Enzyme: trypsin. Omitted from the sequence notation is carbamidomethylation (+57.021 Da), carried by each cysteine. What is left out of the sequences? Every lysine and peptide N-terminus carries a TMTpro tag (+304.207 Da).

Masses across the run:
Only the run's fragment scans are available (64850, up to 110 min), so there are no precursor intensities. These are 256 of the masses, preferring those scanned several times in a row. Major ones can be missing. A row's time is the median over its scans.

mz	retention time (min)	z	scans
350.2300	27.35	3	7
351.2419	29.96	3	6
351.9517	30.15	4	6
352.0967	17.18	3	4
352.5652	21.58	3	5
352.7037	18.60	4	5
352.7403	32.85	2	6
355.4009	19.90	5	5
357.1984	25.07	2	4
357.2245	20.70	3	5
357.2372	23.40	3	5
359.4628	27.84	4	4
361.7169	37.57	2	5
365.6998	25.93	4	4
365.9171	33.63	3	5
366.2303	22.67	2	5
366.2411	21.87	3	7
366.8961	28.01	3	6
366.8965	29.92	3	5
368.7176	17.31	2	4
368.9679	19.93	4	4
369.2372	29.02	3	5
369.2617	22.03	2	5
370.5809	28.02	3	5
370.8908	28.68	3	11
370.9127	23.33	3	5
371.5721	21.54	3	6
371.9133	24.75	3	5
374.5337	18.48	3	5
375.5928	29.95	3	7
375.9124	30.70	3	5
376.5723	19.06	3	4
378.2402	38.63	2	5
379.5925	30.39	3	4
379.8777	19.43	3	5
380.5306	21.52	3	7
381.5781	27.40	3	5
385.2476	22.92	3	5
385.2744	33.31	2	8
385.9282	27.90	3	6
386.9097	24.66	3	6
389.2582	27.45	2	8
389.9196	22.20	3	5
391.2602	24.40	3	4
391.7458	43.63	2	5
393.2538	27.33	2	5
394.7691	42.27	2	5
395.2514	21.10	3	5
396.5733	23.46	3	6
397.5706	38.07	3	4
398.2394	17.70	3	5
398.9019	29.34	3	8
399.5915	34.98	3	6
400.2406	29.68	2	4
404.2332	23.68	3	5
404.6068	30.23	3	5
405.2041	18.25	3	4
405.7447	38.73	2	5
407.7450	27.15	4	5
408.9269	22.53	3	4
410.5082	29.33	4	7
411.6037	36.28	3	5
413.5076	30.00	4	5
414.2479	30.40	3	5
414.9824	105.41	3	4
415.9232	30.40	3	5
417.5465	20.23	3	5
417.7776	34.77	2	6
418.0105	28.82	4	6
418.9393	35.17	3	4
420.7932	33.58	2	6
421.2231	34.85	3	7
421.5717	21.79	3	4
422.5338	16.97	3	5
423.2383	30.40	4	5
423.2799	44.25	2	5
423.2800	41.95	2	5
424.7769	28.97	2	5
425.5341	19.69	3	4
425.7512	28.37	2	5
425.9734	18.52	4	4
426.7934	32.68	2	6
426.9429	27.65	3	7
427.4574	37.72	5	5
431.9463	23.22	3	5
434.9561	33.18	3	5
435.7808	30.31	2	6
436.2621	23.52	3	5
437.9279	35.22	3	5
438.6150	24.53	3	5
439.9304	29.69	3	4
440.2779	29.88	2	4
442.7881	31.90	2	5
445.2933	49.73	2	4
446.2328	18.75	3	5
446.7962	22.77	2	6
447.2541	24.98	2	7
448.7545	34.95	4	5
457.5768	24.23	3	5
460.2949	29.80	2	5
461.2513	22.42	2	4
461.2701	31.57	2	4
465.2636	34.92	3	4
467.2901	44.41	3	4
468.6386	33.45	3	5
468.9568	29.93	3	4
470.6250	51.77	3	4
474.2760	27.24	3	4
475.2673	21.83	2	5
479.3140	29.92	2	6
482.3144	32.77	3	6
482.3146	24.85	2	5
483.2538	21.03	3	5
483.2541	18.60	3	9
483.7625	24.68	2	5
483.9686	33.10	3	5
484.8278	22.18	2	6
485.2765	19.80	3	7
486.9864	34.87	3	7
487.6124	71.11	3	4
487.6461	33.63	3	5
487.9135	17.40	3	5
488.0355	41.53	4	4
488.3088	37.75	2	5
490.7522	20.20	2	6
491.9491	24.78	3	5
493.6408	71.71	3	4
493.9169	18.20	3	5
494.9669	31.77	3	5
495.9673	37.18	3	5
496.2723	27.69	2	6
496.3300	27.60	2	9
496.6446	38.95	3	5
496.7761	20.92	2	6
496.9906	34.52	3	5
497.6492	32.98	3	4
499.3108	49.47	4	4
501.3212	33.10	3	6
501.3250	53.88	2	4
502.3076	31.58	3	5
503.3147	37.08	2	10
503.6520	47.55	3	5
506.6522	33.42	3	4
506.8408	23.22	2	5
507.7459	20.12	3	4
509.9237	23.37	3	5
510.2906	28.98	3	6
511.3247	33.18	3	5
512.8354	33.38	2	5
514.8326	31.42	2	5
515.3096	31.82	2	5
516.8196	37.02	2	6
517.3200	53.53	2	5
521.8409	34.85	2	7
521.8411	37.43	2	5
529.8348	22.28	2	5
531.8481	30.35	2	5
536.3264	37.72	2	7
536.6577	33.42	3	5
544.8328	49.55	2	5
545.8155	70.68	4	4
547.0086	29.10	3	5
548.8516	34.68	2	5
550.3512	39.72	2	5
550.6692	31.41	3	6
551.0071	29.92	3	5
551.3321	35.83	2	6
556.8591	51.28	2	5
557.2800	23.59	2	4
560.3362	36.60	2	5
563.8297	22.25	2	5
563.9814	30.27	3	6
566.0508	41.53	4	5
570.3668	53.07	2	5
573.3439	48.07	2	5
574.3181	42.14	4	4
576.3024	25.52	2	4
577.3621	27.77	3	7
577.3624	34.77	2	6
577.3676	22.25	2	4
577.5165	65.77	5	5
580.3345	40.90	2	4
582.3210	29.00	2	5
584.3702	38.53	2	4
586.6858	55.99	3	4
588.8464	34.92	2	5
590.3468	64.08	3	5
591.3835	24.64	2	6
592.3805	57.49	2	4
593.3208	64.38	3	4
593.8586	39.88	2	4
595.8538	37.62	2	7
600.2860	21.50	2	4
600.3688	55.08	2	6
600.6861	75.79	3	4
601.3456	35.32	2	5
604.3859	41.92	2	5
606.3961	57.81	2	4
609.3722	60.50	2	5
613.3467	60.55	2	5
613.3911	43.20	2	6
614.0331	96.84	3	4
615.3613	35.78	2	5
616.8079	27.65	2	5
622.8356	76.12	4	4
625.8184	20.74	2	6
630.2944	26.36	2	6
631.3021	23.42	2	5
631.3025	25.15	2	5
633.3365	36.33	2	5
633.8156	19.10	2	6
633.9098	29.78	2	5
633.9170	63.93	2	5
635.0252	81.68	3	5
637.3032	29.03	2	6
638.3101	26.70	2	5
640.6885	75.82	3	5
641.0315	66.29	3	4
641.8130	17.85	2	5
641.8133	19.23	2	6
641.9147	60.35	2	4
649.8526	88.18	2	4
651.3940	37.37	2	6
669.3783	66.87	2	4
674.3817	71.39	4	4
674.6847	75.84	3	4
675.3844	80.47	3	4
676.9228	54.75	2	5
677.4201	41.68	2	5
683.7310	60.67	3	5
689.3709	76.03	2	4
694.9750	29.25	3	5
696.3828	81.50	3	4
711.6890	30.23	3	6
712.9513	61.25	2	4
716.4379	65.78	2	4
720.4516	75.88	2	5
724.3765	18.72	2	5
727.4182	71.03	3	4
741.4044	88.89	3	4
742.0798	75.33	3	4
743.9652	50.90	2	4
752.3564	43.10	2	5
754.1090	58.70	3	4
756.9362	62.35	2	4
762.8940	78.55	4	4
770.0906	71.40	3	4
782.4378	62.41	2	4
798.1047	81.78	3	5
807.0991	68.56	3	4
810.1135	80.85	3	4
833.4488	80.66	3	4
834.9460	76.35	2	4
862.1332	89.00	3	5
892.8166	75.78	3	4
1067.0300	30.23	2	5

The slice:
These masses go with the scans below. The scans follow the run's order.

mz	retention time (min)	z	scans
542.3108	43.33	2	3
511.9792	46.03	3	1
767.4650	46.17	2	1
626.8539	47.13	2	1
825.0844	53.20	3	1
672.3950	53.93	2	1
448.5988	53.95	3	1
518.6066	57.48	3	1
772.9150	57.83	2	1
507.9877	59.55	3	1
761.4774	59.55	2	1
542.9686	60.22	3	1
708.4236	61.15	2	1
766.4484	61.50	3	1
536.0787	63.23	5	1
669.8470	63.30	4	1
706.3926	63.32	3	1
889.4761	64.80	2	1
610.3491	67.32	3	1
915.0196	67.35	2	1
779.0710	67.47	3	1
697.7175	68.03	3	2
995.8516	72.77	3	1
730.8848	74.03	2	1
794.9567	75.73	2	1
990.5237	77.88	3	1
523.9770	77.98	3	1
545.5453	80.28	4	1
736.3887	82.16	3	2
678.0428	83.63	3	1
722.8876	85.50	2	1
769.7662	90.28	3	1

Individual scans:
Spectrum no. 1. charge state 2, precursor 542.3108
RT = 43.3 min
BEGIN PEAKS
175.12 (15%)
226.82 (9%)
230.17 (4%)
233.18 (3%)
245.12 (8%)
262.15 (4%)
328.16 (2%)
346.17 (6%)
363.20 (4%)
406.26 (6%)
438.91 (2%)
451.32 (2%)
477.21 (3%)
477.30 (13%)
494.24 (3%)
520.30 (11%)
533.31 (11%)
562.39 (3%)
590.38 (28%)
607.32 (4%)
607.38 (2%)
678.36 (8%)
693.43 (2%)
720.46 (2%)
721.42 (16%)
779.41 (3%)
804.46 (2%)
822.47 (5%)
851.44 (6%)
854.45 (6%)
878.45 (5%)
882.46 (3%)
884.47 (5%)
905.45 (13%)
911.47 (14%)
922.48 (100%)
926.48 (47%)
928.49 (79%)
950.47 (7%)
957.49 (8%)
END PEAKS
Fragment matches:
- 175.12: y1
- 262.15: y2
- 363.20: y3
- 494.24: y4
- 607.32: y5
- 678.36: y6
- 406.26: b1
- 477.30: b2
- 590.38: b3
- 721.42: b4
- 822.47: b5
- 245.12: y2-NH3
- 346.17: y3-NH3
- 477.21: y4-NH3
- 804.46: b5-H2O
- 562.39: a3
- 693.43: a4
- 533.31: p-H2O(2+)
Proposed sequence: TALMTSR
Confidence: 0.99

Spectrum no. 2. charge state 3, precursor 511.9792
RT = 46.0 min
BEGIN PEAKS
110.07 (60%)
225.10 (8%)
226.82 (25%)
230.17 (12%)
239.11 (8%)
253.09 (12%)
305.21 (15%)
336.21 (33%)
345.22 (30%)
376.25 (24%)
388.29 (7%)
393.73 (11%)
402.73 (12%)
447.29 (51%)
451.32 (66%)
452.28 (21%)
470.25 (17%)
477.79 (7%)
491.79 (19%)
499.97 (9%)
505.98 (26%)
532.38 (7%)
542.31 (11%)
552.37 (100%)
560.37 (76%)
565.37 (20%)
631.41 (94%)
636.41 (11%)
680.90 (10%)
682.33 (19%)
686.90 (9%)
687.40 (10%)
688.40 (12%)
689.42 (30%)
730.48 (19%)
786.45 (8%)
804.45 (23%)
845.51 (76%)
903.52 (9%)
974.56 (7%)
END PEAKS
Fragment matches:
- 451.32: y1
- 552.37: y2
- 689.42: y3
- 345.22: y3(2+)
- 804.45: y4
- 402.73: y4(2+)
- 903.52: y5
- 974.56: y6
- 376.25: b1
- 447.29: b2
- 560.37: b3
- 631.41: b4
- 730.48: b5
- 845.51: b6
- 491.79: b7(2+)
- 542.31: b8(2+)
- 336.21: y3-H2O(2+)
- 786.45: y4-H2O
- 393.73: y4-H2O(2+)
- 532.38: a3
- 505.98: p-H2O(3+)
- 225.10: internal-DH-CO
- 239.11: internal-HT
- 253.09: internal-DH
- 110.07: imm H
- 305.21: tag ion
Proposed sequence: AALAVDHTK
Confidence: 0.99

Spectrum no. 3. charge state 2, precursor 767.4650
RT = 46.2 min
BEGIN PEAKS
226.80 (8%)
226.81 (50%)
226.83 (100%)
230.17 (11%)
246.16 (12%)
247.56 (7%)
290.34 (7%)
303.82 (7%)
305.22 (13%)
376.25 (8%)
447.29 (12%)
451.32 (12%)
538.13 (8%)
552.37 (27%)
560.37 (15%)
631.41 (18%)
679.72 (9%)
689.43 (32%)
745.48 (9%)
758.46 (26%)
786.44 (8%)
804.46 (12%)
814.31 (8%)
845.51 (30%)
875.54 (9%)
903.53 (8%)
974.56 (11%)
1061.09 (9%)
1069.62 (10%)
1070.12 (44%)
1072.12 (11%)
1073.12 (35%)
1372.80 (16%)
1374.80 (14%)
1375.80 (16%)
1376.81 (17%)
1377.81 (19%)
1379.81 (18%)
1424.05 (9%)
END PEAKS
Same neutral mass as scan 2, at another charge and at about the same time. Shared peaks include scan 2's b4, b6, y1, y2, y3, y4, y5 and y6.
Fragment matches:
- 451.32: y1
- 552.37: y2
- 689.43: y3
- 804.46: y4
- 903.53: y5
- 974.56: y6
- 376.25: b1
- 447.29: b2
- 560.37: b3
- 631.41: b4
- 845.51: b6
- 786.44: y4-H2O
- 1069.62: y7-H2O
- 758.46: p-H2O(2+)
- 305.22: tag ion
Proposed sequence: AALAVDHTK
Confidence: 0.99

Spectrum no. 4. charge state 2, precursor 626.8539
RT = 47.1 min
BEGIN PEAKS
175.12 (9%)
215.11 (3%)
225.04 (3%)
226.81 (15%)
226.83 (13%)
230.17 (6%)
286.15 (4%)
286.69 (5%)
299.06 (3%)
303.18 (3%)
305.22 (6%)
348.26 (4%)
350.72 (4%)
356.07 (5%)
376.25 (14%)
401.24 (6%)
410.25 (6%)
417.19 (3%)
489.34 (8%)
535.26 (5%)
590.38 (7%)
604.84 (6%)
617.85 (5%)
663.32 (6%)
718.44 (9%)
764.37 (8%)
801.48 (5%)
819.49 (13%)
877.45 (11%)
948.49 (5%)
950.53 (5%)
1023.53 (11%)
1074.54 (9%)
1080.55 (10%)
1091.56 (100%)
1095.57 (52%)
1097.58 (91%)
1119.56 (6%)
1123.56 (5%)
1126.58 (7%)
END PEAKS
Fragment matches:
- 175.12: y1
- 303.18: y3
- 535.26: y5
- 663.32: y6
- 764.37: y7
- 877.45: y8
- 376.25: b1
- 489.34: b2
- 590.38: b3
- 718.44: b4
- 819.49: b5
- 950.53: b6
- 215.11: y2-NH3
- 286.15: y3-NH3
- 417.19: y4-NH3
- 801.48: b5-H2O
- 348.26: a1
- 617.85: p-H2O(2+)
- 305.22: tag ion
Proposed sequence: ALTQTMAGR
Confidence: 0.99

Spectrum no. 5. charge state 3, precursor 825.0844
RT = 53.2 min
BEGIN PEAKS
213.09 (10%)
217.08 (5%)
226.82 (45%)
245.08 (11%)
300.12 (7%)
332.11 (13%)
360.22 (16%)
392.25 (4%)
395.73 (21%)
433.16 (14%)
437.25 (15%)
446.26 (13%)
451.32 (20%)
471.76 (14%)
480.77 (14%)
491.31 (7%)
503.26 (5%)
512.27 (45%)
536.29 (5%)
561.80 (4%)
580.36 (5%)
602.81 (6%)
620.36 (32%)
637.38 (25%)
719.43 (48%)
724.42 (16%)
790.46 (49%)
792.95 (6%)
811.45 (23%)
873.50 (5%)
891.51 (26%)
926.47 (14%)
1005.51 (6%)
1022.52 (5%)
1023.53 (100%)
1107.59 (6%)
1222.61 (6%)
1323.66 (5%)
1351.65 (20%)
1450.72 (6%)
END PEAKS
Fragment matches:
- 451.32: y1
- 580.36: y2
- 637.38: y3
- 724.42: y4
- 811.45: y5
- 926.47: y6
- 1023.53: y7
- 512.27: y7(2+)
- 561.80: y8(2+)
- 392.25: b1
- 491.31: b2
- 620.36: b3
- 719.43: b4
- 790.46: b5
- 891.51: b6
- 1107.59: b8
- 1222.61: b9
- 1351.65: b10
- 1450.72: b11
- 1005.51: y7-H2O
- 503.26: y7-H2O(2+)
- 873.50: b6-H2O
- 1323.66: a10
- 213.09: internal-PD
- 217.08: internal-SE
- 245.08: internal-ED
- 300.12: internal-PDS
- 332.11: internal-SED
- 433.16: internal-TSED
Proposed sequence: SVEVATSEDEVPDSSGEK
Confidence: 0.99

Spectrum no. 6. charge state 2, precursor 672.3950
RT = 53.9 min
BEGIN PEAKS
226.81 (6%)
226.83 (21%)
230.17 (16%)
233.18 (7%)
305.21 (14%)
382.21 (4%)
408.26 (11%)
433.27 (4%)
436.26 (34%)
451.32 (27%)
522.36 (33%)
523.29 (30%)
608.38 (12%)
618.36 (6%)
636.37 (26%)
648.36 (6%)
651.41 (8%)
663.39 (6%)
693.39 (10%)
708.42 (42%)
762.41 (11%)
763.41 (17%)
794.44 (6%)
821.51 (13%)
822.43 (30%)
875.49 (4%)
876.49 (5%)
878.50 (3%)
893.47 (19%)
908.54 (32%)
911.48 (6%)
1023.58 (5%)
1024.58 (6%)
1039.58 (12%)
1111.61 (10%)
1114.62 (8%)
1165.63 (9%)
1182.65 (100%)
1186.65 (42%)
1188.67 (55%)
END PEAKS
Fragment matches:
- 451.32: y1
- 522.36: y2
- 708.42: y4
- 821.51: y5
- 908.54: y6
- 436.26: b1
- 523.29: b2
- 636.37: b3
- 693.39: b4
- 822.43: b5
- 893.47: b6
- 618.36: b3-H2O
- 408.26: a1
- 608.38: a3
- 794.44: a5
- 663.39: p-H2O(2+)
- 305.21: tag ion
Proposed sequence: MSIGEAK
Confidence: 0.99

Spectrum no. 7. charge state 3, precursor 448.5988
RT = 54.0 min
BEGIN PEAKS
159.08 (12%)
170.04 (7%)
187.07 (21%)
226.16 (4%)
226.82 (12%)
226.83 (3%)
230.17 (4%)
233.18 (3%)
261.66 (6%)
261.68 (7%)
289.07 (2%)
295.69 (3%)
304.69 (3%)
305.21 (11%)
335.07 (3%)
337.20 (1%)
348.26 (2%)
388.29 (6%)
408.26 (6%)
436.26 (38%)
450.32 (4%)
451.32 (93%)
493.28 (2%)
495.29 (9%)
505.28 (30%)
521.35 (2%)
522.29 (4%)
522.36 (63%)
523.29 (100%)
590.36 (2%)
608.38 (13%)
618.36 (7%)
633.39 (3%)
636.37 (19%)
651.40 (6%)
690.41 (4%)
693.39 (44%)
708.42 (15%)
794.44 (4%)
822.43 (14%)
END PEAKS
The same neutral mass as scan 6, in a different charge state and at about the same time. Shared peaks include that scan's b1, b2, b3, b4, b5, y1, y2 and y4.
Fragment matches:
- 451.32: y1
- 226.16: y1(2+)
- 522.36: y2
- 261.68: y2(2+)
- 651.40: y3
- 708.42: y4
- 436.26: b1
- 523.29: b2
- 636.37: b3
- 693.39: b4
- 822.43: b5
- 633.39: y3-H2O
- 690.41: y4-H2O
- 505.28: b2-H2O
- 618.36: b3-H2O
- 408.26: a1
- 495.29: a2
- 608.38: a3
- 794.44: a5
- 159.08: internal-GE-CO
- 187.07: internal-GE
- 305.21: tag ion
Proposed sequence: MSIGEAK
Confidence: 0.99

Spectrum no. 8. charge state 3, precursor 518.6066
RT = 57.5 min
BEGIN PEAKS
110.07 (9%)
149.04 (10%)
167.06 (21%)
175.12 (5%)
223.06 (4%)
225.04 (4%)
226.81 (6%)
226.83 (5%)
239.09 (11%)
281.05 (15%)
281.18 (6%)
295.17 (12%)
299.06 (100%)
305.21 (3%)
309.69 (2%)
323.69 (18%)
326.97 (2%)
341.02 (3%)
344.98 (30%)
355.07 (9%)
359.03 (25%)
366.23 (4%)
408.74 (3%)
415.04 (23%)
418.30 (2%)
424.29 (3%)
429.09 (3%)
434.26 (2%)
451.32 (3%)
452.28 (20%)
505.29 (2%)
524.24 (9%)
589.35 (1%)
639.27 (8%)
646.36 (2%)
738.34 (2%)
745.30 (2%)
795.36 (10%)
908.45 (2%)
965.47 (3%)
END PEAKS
Fragment matches:
- 175.12: y1
- 524.24: y4
- 639.27: y5
- 738.34: y6
- 795.36: y7
- 908.45: y8
- 965.47: y9
- 452.28: b1
- 589.35: b2
- 295.17: b2(2+)
- 646.36: b3
- 323.69: b3(2+)
- 408.74: b5(2+)
- 424.29: a1
- 110.07: imm H
- 305.21: tag ion
Proposed sequence: FHGLGVDAYDR
Confidence: 0.99

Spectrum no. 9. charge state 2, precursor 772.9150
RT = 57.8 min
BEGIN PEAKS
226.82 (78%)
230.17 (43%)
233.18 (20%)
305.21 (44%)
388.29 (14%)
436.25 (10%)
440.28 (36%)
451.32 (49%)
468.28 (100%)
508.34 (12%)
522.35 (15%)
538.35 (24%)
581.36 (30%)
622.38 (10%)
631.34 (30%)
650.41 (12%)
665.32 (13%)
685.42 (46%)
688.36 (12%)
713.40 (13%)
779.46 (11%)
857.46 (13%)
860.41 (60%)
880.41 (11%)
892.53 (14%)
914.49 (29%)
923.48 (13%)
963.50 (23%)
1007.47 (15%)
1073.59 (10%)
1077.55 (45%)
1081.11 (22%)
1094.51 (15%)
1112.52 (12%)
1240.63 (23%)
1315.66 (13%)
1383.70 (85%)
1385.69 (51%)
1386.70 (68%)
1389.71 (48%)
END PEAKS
Fragment matches:
- 451.32: y1
- 538.35: y2
- 685.42: y3
- 857.46: y5
- 914.49: y6
- 1077.55: y7
- 468.28: b1
- 631.34: b2
- 688.36: b3
- 860.41: b5
- 1007.47: b6
- 1094.51: b7
- 440.28: a1
- 305.21: tag ion
Proposed sequence: YYGGDFSK
Confidence: 0.99

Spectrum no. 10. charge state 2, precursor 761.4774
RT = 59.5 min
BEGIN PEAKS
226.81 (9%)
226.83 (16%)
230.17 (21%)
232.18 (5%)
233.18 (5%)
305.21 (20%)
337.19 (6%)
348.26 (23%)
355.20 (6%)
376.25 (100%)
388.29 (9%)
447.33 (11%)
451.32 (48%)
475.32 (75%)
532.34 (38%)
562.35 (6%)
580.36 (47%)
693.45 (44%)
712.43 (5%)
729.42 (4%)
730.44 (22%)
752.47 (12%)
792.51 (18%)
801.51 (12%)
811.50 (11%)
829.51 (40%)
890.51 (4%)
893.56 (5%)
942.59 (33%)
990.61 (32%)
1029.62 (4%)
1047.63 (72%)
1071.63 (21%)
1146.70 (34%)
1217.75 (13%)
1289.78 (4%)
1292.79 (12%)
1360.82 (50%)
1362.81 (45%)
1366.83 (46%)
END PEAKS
Fragment matches:
- 451.32: y1
- 580.36: y2
- 693.45: y3
- 792.51: y4
- 893.56: y5
- 990.61: y6
- 1047.63: y7
- 1146.70: y8
- 376.25: b1
- 475.32: b2
- 532.34: b3
- 730.44: b5
- 829.51: b6
- 942.59: b7
- 1071.63: b8
- 562.35: y2-H2O
- 1029.62: y7-H2O
- 712.43: b5-H2O
- 811.50: b6-H2O
- 348.26: a1
- 447.33: a2
- 801.51: a6
- 752.47: p-H2O(2+)
- 355.20: internal-VGPT
- 305.21: tag ion
Proposed sequence: AVGPTVIEK
Confidence: 0.99

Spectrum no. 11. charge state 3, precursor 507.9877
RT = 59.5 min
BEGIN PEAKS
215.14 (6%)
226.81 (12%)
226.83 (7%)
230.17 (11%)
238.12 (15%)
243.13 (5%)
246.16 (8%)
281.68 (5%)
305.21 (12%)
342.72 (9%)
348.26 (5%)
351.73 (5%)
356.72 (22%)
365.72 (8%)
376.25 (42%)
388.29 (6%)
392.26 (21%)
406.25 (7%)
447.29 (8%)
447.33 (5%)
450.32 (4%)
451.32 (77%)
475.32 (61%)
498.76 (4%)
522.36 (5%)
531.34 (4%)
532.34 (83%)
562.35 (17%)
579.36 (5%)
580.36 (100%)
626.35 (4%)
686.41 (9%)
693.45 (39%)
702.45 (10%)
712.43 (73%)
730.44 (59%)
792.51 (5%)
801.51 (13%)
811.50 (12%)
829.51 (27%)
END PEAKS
Same neutral mass as scan 10, in a different charge state and at about the same time. Shared peaks include that scan's b2, b3, b5, b6, y1, y2, y3 and y4.
Fragment matches:
- 451.32: y1
- 580.36: y2
- 693.45: y3
- 792.51: y4
- 447.29: y5(2+)
- 376.25: b1
- 475.32: b2
- 532.34: b3
- 730.44: b5
- 829.51: b6
- 562.35: y2-H2O
- 281.68: y2-H2O(2+)
- 712.43: b5-H2O
- 811.50: b6-H2O
- 348.26: a1
- 447.33: a2
- 702.45: a5
- 801.51: a6
- 215.14: internal-IE-CO
- 243.13: internal-IE
- 305.21: tag ion
Proposed sequence: AVGPTVIEK
Confidence: 0.99

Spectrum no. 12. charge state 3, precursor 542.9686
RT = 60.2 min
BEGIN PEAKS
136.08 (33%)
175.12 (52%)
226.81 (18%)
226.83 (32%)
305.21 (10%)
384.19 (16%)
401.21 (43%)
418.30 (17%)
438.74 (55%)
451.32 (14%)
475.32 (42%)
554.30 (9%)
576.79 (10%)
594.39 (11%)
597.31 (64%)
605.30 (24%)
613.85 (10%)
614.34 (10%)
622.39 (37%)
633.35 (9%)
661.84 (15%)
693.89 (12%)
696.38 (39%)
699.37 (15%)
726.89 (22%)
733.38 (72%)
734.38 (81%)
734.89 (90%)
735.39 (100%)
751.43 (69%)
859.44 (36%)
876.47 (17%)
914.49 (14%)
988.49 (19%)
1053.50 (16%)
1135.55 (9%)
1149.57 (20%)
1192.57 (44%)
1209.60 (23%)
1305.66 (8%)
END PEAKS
Fragment matches:
- 175.12: y1
- 401.21: y3
- 614.34: y5
- 876.47: y7
- 438.74: y7(2+)
- 576.79: y9(2+)
- 1209.60: y10
- 605.30: y10(2+)
- 418.30: b1
- 475.32: b2
- 622.39: b3
- 751.43: b4
- 914.49: b5
- 613.85: b8(2+)
- 726.89: b10(2+)
- 384.19: y3-NH3
- 597.31: y5-NH3
- 696.38: y6-NH3
- 859.44: y7-NH3
- 988.49: y8-NH3
- 1135.55: y9-NH3
- 1192.57: y10-NH3
- 594.39: a3
- 136.08: imm Y
- 305.21: tag ion
Proposed sequence: LGFEYVGRPER
Confidence: 0.99

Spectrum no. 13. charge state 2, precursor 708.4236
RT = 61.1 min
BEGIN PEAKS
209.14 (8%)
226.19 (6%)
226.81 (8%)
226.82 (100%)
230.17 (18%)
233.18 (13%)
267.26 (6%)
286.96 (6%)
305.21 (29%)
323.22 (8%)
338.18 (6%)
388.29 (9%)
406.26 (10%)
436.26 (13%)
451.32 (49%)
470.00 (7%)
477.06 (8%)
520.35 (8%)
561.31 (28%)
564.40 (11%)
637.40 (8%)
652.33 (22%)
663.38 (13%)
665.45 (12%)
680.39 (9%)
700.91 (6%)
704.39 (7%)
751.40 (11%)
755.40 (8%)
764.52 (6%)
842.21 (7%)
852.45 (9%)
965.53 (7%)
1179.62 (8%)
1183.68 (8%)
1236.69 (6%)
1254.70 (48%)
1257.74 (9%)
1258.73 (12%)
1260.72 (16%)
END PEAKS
Fragment matches:
- 451.32: y1
- 564.40: y2
- 665.45: y3
- 764.52: y4
- 436.26: b1
- 652.33: b3
- 751.40: b4
- 852.45: b5
- 965.53: b6
- 305.21: tag ion
Proposed sequence: MTDVTIK
Confidence: 0.99

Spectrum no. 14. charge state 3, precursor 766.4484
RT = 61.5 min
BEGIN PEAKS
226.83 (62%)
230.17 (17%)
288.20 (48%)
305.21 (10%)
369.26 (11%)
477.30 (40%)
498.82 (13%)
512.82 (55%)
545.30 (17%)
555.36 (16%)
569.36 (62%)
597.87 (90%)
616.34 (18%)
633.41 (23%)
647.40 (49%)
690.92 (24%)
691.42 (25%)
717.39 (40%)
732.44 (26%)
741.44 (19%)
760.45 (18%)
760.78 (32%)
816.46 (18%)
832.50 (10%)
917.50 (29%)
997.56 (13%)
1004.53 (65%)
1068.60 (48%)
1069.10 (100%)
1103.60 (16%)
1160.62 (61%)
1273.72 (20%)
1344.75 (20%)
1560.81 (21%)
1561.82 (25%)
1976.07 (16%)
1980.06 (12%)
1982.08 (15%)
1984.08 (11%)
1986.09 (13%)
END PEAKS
Fragment matches:
- 288.20: y2
- 545.30: y5
- 616.34: y6
- 717.39: y7
- 816.46: y8
- 917.50: y9
- 1004.53: y10
- 1103.60: y11
- 1160.62: y12
- 1273.72: y13
- 1344.75: y14
- 1560.81: y16
- 369.26: b1(2+)
- 477.30: b3(2+)
- 512.82: b4(2+)
- 569.36: b5(2+)
- 597.87: b6(2+)
- 647.40: b7(2+)
- 690.92: b8(2+)
- 741.44: b9(2+)
- 732.44: b9-H2O(2+)
- 832.50: b11-H2O(2+)
- 760.45: p-H2O(3+)
- 305.21: tag ion
- 691.42: b8(2+)+i
- 760.78: p-H2O(3+)+i
- 1561.82: y16+i
Proposed sequence: KSEALGVSTVTAGAELR
Confidence: 0.99

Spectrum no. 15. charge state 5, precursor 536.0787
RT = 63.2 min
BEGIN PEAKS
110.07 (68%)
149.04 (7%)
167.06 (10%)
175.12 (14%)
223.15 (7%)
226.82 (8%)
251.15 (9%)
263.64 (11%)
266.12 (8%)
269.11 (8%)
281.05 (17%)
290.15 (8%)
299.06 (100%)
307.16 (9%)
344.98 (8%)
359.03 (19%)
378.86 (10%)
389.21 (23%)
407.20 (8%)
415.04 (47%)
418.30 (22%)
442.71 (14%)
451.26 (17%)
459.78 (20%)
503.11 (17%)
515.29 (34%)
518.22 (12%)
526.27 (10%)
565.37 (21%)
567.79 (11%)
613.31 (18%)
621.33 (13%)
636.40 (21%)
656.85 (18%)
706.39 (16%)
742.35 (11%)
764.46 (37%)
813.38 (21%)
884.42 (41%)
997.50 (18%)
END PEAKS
Fragment matches:
- 175.12: y1
- 290.15: y2
- 389.21: y3
- 526.27: y4
- 263.64: y4(2+)
- 613.31: y5
- 307.16: y5(2+)
- 742.35: y6
- 813.38: y7
- 407.20: y7(2+)
- 884.42: y8
- 442.71: y8(2+)
- 997.50: y9
- 567.79: y10(2+)
- 378.86: y10(3+)
- 418.30: b1
- 565.37: b2
- 636.40: b3
- 764.46: b4
- 451.26: b5(2+)
- 515.29: b6(2+)
- 621.33: b8(2+)
- 656.85: b9(2+)
- 706.39: b10(2+)
- 223.15: internal-HL-CO
- 251.15: internal-HL
- 266.12: internal-QH
- 269.11: internal-MH
- 110.07: imm H
Proposed sequence: IFAQHQPDAVMHLAAESHVDR
Confidence: 0.99

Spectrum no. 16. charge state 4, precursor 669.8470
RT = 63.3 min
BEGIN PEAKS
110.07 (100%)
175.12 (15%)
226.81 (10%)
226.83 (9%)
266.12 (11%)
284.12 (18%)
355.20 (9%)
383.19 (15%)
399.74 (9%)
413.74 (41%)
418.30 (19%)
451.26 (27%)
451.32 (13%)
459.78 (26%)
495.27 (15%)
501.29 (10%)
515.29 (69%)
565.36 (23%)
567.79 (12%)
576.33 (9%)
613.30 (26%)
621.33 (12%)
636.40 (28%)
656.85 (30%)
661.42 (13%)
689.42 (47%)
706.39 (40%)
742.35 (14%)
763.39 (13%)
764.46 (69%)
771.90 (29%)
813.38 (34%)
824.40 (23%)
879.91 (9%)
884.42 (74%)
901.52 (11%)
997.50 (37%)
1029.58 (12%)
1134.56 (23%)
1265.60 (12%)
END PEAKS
The same neutral mass as scan 15, in a different charge state and at about the same time. The peaks in common include that scan's b10(2+), y1, y5, y6, y7, y8, y9 and y10(2+).
Fragment matches:
- 175.12: y1
- 613.30: y5
- 742.35: y6
- 813.38: y7
- 884.42: y8
- 997.50: y9
- 1134.56: y10
- 567.79: y10(2+)
- 1265.60: y11
- 824.40: y15(2+)
- 418.30: b1
- 565.36: b2
- 636.40: b3
- 764.46: b4
- 901.52: b5
- 451.26: b5(2+)
- 1029.58: b6
- 515.29: b6(2+)
- 621.33: b8(2+)
- 656.85: b9(2+)
- 706.39: b10(2+)
- 771.90: b11(2+)
- 763.39: b18(3+)
- 879.91: y16-NH3(2+)
- 266.12: internal-QH
- 284.12: internal-PDA
- 383.19: internal-PDAV
- 110.07: imm H
Proposed sequence: IFAQHQPDAVMHLAAESHVDR
Confidence: 0.99

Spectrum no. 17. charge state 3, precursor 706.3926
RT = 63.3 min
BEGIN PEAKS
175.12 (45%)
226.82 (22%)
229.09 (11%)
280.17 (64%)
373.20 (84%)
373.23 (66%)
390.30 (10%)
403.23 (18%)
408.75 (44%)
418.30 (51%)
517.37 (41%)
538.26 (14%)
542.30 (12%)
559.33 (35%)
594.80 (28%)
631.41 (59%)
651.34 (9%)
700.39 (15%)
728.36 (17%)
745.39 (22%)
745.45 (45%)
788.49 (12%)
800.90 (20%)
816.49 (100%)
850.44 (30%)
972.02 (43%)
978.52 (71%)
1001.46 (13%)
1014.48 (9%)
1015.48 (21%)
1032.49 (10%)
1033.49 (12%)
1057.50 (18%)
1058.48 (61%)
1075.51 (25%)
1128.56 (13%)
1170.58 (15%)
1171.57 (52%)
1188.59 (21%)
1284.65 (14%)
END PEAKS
Fragment matches:
- 175.12: y1
- 403.23: y3
- 559.33: y4
- 280.17: y4(2+)
- 745.39: y6
- 373.20: y6(2+)
- 1075.51: y10
- 538.26: y10(2+)
- 1188.59: y11
- 594.80: y11(2+)
- 651.34: y12(2+)
- 800.90: y15(2+)
- 850.44: y16(2+)
- 418.30: b1
- 517.37: b2
- 631.41: b3
- 745.45: b4
- 816.49: b5
- 972.02: b16(2+)
- 542.30: y4-NH3
- 728.36: y6-NH3
- 1001.46: y9-NH3
- 1057.50: y10-H2O
- 1058.48: y10-NH3
- 1170.58: y11-H2O
- 1171.57: y11-NH3
- 1284.65: y12-NH3
- 390.30: a1
- 788.49: a5
- 700.39: p-H2O(3+)
- 229.09: internal-NN
Proposed sequence: LVNNAILGGTDADRVER
Confidence: 0.99

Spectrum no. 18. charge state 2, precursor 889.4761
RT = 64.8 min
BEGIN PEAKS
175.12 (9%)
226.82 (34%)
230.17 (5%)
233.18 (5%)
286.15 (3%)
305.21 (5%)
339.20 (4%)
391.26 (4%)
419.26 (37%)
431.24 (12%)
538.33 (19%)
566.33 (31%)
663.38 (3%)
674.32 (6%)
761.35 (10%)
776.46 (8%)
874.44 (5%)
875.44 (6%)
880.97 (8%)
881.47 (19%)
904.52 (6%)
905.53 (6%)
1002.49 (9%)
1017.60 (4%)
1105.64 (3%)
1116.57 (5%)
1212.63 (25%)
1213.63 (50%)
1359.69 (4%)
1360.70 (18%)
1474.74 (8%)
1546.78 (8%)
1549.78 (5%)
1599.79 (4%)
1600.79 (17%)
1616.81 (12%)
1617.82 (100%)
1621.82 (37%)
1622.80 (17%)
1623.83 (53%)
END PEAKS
Fragment matches:
- 175.12: y1
- 431.24: y3
- 674.32: y6
- 761.35: y7
- 874.44: y8
- 1002.49: y9
- 1212.63: y11
- 1359.69: y12
- 419.26: b1
- 566.33: b2
- 663.38: b3
- 776.46: b4
- 904.52: b5
- 1017.60: b6
- 286.15: y2-NH3
- 391.26: a1
- 538.33: a2
- 339.20: internal-PIQ
- 305.21: tag ion
Proposed sequence: NFPIQLSGGEQQR
Confidence: 0.99

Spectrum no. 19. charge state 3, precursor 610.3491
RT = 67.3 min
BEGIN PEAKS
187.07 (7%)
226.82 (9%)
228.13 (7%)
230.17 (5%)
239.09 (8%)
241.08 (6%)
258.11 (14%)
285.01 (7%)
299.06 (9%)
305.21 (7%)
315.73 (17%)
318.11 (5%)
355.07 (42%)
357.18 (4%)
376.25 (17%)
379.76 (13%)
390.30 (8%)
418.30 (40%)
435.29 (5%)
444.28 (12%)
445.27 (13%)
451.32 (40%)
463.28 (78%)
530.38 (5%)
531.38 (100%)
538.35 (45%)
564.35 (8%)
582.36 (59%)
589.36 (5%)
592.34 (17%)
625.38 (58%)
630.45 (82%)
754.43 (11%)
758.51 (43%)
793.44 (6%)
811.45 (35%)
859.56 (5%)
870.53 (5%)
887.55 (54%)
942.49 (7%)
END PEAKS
Fragment matches:
- 451.32: y1
- 538.35: y2
- 625.38: y3
- 754.43: y4
- 811.45: y5
- 942.49: y6
- 418.30: b1
- 531.38: b2
- 630.45: b3
- 758.51: b4
- 887.55: b5
- 793.44: y5-H2O
- 870.53: b5-NH3
- 390.30: a1
- 859.56: a5
- 187.07: internal-GE
- 228.13: internal-VQ
- 258.11: internal-QE
- 318.11: internal-EMG
- 357.18: internal-VQE
- 305.21: tag ion
Proposed sequence: IIVQEMGESSK
Confidence: 0.99

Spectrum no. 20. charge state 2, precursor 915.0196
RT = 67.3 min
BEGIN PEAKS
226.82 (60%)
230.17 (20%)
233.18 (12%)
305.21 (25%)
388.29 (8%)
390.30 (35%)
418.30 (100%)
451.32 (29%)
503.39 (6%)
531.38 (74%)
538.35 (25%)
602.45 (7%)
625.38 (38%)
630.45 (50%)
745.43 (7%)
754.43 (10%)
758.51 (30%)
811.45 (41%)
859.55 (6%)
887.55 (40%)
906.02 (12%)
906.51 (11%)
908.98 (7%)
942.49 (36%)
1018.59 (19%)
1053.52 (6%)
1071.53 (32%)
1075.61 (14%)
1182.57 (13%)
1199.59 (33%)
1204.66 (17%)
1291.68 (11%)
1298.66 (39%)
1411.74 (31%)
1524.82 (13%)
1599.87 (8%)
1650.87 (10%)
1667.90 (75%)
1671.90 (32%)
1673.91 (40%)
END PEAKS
The same neutral mass as scan 19, at another charge and at about the same time. Recurring here: that scan's b4, b5, y1, y2, y3, y4, y5 and y6.
Fragment matches:
- 451.32: y1
- 538.35: y2
- 625.38: y3
- 754.43: y4
- 811.45: y5
- 942.49: y6
- 1071.53: y7
- 1199.59: y8
- 1298.66: y9
- 1411.74: y10
- 418.30: b1
- 531.38: b2
- 630.45: b3
- 758.51: b4
- 887.55: b5
- 1018.59: b6
- 1075.61: b7
- 1204.66: b8
- 1291.68: b9
- 1053.52: y7-H2O
- 1182.57: y8-NH3
- 390.30: a1
- 503.39: a2
- 602.45: a3
- 859.55: a5
- 906.02: p-H2O(2+)
- 906.51: p-NH3(2+)
- 305.21: tag ion
Proposed sequence: IIVQEMGESSK
Confidence: 0.99

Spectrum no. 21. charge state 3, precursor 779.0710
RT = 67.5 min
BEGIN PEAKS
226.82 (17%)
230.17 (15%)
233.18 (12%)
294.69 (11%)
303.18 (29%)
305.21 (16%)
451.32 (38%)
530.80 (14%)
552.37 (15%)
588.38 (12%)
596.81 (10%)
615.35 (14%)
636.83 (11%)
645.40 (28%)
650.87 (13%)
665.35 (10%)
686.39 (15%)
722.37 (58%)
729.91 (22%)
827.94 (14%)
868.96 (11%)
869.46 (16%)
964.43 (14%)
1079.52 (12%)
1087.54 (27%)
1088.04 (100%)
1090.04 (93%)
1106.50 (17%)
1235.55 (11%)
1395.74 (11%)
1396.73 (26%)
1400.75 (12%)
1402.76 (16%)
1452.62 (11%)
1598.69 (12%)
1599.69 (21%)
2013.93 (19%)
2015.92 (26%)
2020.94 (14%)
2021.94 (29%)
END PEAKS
Fragment matches:
- 303.18: y2
- 964.43: y7
- 1106.50: y9
- 1235.55: y10
- 1598.69: y13
- 615.35: b5(2+)
- 650.87: b6(2+)
- 686.39: b7(2+)
- 729.91: b8(2+)
- 305.21: tag ion
- 1599.69: y13+i
Proposed sequence: KFSEEAASWMQEQR
Confidence: 0.99

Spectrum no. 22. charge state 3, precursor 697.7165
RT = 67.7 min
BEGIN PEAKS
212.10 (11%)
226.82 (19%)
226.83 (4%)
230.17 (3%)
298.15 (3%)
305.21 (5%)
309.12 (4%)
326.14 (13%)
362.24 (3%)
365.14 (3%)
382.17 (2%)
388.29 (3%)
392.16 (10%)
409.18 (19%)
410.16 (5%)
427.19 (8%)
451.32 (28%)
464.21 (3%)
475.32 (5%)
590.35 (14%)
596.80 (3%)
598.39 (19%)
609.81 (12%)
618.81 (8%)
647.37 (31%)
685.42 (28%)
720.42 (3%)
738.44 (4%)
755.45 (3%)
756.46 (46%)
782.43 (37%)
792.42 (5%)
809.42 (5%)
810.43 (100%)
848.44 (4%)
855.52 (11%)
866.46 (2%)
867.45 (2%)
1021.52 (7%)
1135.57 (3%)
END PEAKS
Fragment matches:
- 451.32: y1
- 598.39: y2
- 685.42: y3
- 756.46: y4
- 855.52: y5
- 362.24: b1
- 475.32: b2
- 590.35: b3
- 647.37: b4
- 810.43: b5
- 1021.52: b7
- 1135.57: b8
- 738.44: y4-H2O
- 792.42: b5-H2O
- 782.43: a5
- 212.10: internal-PN
- 326.14: internal-PNN
- 427.19: internal-PNNT
- 305.21: tag ion
Proposed sequence: GIDGYPNNTVASFK
Confidence: 0.99

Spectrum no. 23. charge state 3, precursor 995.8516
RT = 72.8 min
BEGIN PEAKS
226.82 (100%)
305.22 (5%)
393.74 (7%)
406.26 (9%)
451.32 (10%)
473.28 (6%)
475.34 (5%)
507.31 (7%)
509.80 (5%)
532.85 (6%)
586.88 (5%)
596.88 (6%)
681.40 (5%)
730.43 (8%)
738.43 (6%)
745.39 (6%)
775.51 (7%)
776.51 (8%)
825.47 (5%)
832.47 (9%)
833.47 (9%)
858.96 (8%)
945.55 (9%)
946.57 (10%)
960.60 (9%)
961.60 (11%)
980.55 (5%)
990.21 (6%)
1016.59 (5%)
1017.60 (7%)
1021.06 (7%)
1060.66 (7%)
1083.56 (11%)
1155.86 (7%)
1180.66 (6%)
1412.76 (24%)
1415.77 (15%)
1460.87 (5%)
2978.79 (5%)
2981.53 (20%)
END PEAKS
Fragment matches:
- 451.32: y1
- 681.40: y3
- 738.43: y4
- 825.47: y5
- 1083.56: y8
- 475.34: b3(2+)
- 532.85: b4(2+)
- 596.88: b5(2+)
- 858.96: b9(2+)
- 305.22: tag ion
Proposed sequence: KLVDQFDM(ox)DWGSNSGTEK
Confidence: 0.90

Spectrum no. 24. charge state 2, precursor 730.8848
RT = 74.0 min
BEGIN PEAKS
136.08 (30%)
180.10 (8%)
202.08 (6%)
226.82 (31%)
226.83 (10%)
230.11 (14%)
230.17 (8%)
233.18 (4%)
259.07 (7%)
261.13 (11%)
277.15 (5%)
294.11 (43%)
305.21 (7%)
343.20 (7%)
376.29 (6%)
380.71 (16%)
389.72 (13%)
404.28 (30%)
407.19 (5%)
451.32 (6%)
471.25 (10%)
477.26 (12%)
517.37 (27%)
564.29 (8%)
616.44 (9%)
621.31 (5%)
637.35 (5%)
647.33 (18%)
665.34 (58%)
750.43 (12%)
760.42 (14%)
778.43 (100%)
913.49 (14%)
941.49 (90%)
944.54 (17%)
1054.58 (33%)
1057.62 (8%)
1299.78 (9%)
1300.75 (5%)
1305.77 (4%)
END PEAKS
Fragment matches:
- 294.11: y2
- 407.19: y3
- 477.26: b2
- 564.29: b3
- 665.34: b4
- 778.43: b5
- 941.49: b6
- 1054.58: b7
- 230.11: y2-CH4SO
- 343.20: y3-CH4SO
- 647.33: b4-H2O
- 760.42: b5-H2O
- 637.35: a4
- 750.43: a5
- 913.49: a6
- 261.13: internal-LM(ox)
- 277.15: internal-IY
- 136.08: imm Y
- 305.21: tag ion
Proposed sequence: GDSTIYLLM(ox)Q
Confidence: 0.99

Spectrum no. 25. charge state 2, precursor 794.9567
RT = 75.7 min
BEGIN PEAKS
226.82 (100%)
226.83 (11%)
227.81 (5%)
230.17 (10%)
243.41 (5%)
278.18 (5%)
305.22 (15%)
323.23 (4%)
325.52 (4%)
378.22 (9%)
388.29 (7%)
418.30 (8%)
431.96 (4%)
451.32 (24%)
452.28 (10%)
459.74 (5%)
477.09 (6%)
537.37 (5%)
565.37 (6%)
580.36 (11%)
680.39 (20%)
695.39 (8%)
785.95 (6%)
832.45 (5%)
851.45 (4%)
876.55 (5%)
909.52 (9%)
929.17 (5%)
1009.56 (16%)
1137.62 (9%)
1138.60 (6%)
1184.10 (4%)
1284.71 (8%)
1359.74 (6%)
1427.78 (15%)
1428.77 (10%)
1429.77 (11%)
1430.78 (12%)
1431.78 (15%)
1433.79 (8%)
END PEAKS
Fragment matches:
- 451.32: y1
- 580.36: y2
- 695.39: y3
- 909.52: y5
- 1137.62: y7
- 452.28: b1
- 565.37: b2
- 680.39: b3
- 1009.56: b6
- 1138.60: b7
- 537.37: a2
- 785.95: p-H2O(2+)
- 305.22: tag ion
Proposed sequence: FIDLTDEK
Confidence: 0.99

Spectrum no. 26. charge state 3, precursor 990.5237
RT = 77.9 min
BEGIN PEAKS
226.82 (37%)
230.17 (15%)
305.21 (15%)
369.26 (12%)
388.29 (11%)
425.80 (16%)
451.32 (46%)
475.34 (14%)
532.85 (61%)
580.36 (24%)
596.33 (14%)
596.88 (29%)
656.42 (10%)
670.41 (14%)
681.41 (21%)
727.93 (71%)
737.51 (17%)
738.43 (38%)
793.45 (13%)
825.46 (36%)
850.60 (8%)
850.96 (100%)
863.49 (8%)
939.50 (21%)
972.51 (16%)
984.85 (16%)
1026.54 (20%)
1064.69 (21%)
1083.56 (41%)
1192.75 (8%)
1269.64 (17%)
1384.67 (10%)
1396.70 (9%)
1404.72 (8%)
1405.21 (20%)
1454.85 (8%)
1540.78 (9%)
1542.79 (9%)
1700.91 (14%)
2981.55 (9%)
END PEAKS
Against scan 23, this peptide measures about 15.98 Da lighter. The peaks in common include that scan's b3(2+), b4(2+), b5(2+), y1, y3, y4, y5 and y8. Shifted by that mass, divided by the ion's charge: scan 23's b9(2+) to 850.96.
Fragment matches:
- 451.32: y1
- 580.36: y2
- 681.41: y3
- 738.43: y4
- 825.46: y5
- 939.50: y6
- 1026.54: y7
- 1083.56: y8
- 1269.64: y9
- 1384.67: y10
- 737.51: b1
- 369.26: b1(2+)
- 850.60: b2
- 425.80: b2(2+)
- 475.34: b3(2+)
- 1064.69: b4
- 532.85: b4(2+)
- 1192.75: b5
- 596.88: b5(2+)
- 670.41: b6(2+)
- 1454.85: b7
- 727.93: b7(2+)
- 793.45: b8(2+)
- 1700.91: b9
- 850.96: b9(2+)
- 972.51: b11(2+)
- 984.85: p-NH3(3+)
- 305.21: tag ion
Proposed sequence: KLVDQFDMDWGSNSGTEK
Confidence: 0.99

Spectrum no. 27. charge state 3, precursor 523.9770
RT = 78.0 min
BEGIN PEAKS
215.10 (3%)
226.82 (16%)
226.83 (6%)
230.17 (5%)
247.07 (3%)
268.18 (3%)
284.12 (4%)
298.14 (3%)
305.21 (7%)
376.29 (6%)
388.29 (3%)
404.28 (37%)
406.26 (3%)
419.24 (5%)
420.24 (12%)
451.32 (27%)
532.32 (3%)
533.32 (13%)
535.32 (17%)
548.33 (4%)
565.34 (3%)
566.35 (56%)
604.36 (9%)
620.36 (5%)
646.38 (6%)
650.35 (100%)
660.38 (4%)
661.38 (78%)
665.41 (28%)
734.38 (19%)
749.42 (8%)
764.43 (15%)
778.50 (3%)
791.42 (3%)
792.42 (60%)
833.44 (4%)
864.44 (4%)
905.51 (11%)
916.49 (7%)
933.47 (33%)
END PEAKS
Fragment matches:
- 451.32: y1
- 566.35: y2
- 665.41: y3
- 778.50: y4
- 420.24: b1
- 533.32: b2
- 604.36: b3
- 661.38: b4
- 792.42: b5
- 905.51: b6
- 548.33: y2-H2O
- 764.43: a5
- 215.10: internal-VD
- 305.21: tag ion
Proposed sequence: DLAGMLVDK
Confidence: 0.99

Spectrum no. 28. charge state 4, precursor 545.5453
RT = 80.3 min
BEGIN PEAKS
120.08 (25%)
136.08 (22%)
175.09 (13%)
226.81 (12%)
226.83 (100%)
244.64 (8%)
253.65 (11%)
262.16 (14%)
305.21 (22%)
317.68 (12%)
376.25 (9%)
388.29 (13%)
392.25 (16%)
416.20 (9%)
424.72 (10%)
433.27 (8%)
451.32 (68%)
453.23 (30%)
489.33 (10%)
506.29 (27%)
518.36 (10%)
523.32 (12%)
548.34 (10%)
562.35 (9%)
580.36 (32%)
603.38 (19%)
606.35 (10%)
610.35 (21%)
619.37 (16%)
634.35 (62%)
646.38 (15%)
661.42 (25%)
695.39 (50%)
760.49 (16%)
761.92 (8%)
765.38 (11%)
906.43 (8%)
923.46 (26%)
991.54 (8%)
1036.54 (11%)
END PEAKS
Fragment matches:
- 451.32: y1
- 580.36: y2
- 695.39: y3
- 392.25: b1
- 506.29: b2
- 634.35: b3
- 765.38: b4
- 923.46: b6
- 1036.54: b7
- 562.35: y2-H2O
- 906.43: b6-NH3
- 606.35: a3
- 120.08: imm F
- 305.21: tag ion
Proposed sequence: SNQMTGLFSTIDEK
Confidence: 0.99

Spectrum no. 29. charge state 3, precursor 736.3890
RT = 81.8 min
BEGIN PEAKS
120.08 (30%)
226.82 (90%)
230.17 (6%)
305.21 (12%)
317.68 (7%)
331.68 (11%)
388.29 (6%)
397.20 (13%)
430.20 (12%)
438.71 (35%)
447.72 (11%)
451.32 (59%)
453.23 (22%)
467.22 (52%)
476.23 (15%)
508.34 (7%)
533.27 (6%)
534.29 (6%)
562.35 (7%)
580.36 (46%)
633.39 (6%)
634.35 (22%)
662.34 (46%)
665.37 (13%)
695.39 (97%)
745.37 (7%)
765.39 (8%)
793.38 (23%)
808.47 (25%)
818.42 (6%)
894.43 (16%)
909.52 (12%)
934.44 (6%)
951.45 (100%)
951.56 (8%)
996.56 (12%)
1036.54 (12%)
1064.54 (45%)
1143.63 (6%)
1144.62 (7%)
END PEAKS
Compared with scan 28, this peptide measures about 27.99 Da heavier. Shared peaks include that scan's y1, y2 and y3. Shifted by that mass: that scan's b2 to 534.29, b3 to 662.34, b4 to 793.38, b6 to 951.45, b7 to 1064.54.
Fragment matches:
- 451.32: y1
- 580.36: y2
- 695.39: y3
- 808.47: y4
- 909.52: y5
- 996.56: y6
- 1143.63: y7
- 534.29: b2
- 662.34: b3
- 793.38: b4
- 894.43: b5
- 951.45: b6
- 1064.54: b7
- 562.35: y2-H2O
- 634.35: a3
- 765.39: a4
- 1036.54: a7
- 120.08: imm F
- 305.21: tag ion
- 1144.62: y7+i
Proposed sequence: S(fo)NQMTGLFSTIDEK
Confidence: 0.85
Also possible: anything else [0.15]

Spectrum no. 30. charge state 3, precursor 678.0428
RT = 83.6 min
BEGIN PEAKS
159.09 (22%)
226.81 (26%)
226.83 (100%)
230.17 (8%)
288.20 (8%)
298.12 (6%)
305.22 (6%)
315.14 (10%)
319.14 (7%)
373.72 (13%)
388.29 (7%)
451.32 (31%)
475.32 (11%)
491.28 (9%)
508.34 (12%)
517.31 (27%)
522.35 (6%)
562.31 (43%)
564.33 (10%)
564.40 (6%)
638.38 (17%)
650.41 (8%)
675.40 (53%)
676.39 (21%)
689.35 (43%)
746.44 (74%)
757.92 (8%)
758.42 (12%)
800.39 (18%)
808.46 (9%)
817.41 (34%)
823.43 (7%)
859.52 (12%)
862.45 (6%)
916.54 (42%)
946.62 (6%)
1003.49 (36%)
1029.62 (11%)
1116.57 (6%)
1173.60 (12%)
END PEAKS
Fragment matches:
- 288.20: y2
- 517.31: y4
- 689.35: y6
- 817.41: y7
- 1003.49: y8
- 1116.57: y9
- 1173.60: y10
- 491.28: b2
- 562.31: b3
- 675.40: b4
- 746.44: b5
- 859.52: b6
- 916.54: b7
- 1029.62: b8
- 800.39: y7-NH3
- 315.14: internal-WQ
- 159.09: imm W
Proposed sequence: GEALALGIWQGDTQLR
Confidence: 0.99

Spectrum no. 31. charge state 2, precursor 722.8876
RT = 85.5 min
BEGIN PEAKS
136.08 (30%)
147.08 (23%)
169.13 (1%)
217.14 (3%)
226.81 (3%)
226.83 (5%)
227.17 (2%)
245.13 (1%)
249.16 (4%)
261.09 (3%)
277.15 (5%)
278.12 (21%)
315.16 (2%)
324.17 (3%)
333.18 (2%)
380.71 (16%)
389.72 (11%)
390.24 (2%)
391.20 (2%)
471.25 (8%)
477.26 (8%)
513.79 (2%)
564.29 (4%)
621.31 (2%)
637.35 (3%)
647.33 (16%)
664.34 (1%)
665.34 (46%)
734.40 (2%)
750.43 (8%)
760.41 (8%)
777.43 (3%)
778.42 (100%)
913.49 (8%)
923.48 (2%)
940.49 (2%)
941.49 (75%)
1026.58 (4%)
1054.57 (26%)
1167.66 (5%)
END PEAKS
Relative to scan 24, this peptide measures about 15.99 Da lighter. Recurring here: that scan's b2, b3, b4, b5, b6 and b7. Moved by the same mass: that scan's y2 to 278.12, y3 to 391.20.
Fragment matches:
- 147.08: y1
- 278.12: y2
- 391.20: y3
- 477.26: b2
- 564.29: b3
- 665.34: b4
- 778.42: b5
- 941.49: b6
- 1054.57: b7
- 1167.66: b8
- 261.09: y2-NH3
- 647.33: b4-H2O
- 760.41: b5-H2O
- 923.48: b6-H2O
- 637.35: a4
- 750.43: a5
- 913.49: a6
- 1026.58: a7
- 217.14: internal-LM-CO
- 227.17: internal-LL
- 245.13: internal-LM
- 249.16: internal-IY-CO
- 277.15: internal-IY
- 390.24: internal-IYL
- 136.08: imm Y
Proposed sequence: GDSTIYLLMQ
Confidence: 0.99

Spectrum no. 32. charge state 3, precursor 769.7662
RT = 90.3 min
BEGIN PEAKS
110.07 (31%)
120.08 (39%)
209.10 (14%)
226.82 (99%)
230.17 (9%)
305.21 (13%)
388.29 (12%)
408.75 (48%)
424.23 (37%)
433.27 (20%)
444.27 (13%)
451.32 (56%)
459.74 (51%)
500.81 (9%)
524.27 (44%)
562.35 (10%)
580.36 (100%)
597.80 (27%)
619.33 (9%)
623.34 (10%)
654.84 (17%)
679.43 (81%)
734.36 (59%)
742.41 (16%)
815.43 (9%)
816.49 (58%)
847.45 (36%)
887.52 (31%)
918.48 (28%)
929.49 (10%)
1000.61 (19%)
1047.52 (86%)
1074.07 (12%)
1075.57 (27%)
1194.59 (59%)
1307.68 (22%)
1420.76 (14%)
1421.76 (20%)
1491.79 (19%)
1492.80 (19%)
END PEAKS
Fragment matches:
- 451.32: y1
- 580.36: y2
- 679.43: y3
- 816.49: y4
- 408.75: y4(2+)
- 887.52: y5
- 444.27: y5(2+)
- 1000.61: y6
- 500.81: y6(2+)
- 433.27: b1
- 619.33: b3
- 734.36: b4
- 847.45: b5
- 918.48: b6
- 1047.52: b7
- 1194.59: b8
- 1307.68: b9
- 1420.76: b10
- 1491.79: b11
- 562.35: y2-H2O
- 209.10: internal-AH
- 110.07: imm H
- 120.08: imm F
- 305.21: tag ion
- 1421.76: b10+i
- 1492.80: b11+i
Proposed sequence: QGEDLAEFILAHVEK
Confidence: 0.99

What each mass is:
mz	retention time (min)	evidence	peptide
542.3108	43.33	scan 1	TALMTSR
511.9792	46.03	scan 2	AALAVDHTK
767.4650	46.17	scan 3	AALAVDHTK
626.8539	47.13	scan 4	ALTQTMAGR
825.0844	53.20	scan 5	SVEVATSEDEVPDSSGEK
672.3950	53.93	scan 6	MSIGEAK
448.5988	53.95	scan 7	MSIGEAK
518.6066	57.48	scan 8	FHGLGVDAYDR
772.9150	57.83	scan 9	YYGGDFSK
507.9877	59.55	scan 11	AVGPTVIEK
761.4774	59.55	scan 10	AVGPTVIEK
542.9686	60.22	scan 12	LGFEYVGRPER
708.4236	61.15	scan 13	MTDVTIK
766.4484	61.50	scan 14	KSEALGVSTVTAGAELR
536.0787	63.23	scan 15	IFAQHQPDAVMHLAAESHVDR
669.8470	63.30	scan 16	IFAQHQPDAVMHLAAESHVDR
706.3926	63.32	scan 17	LVNNAILGGTDADRVER
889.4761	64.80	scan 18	NFPIQLSGGEQQR
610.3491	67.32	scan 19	IIVQEMGESSK
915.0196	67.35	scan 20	IIVQEMGESSK
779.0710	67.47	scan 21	KFSEEAASWMQEQR
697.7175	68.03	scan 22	GIDGYPNNTVASFK
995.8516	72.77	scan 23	KLVDQFDM(ox)DWGSNSGTEK
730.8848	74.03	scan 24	GDSTIYLLM(ox)Q
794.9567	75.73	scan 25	FIDLTDEK
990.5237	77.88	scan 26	KLVDQFDMDWGSNSGTEK
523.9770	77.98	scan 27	DLAGMLVDK
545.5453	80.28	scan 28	SNQMTGLFSTIDEK
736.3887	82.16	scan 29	S(fo)NQMTGLFSTIDEK
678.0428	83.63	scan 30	GEALALGIWQGDTQLR
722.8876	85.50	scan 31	GDSTIYLLMQ
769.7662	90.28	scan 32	QGEDLAEFILAHVEK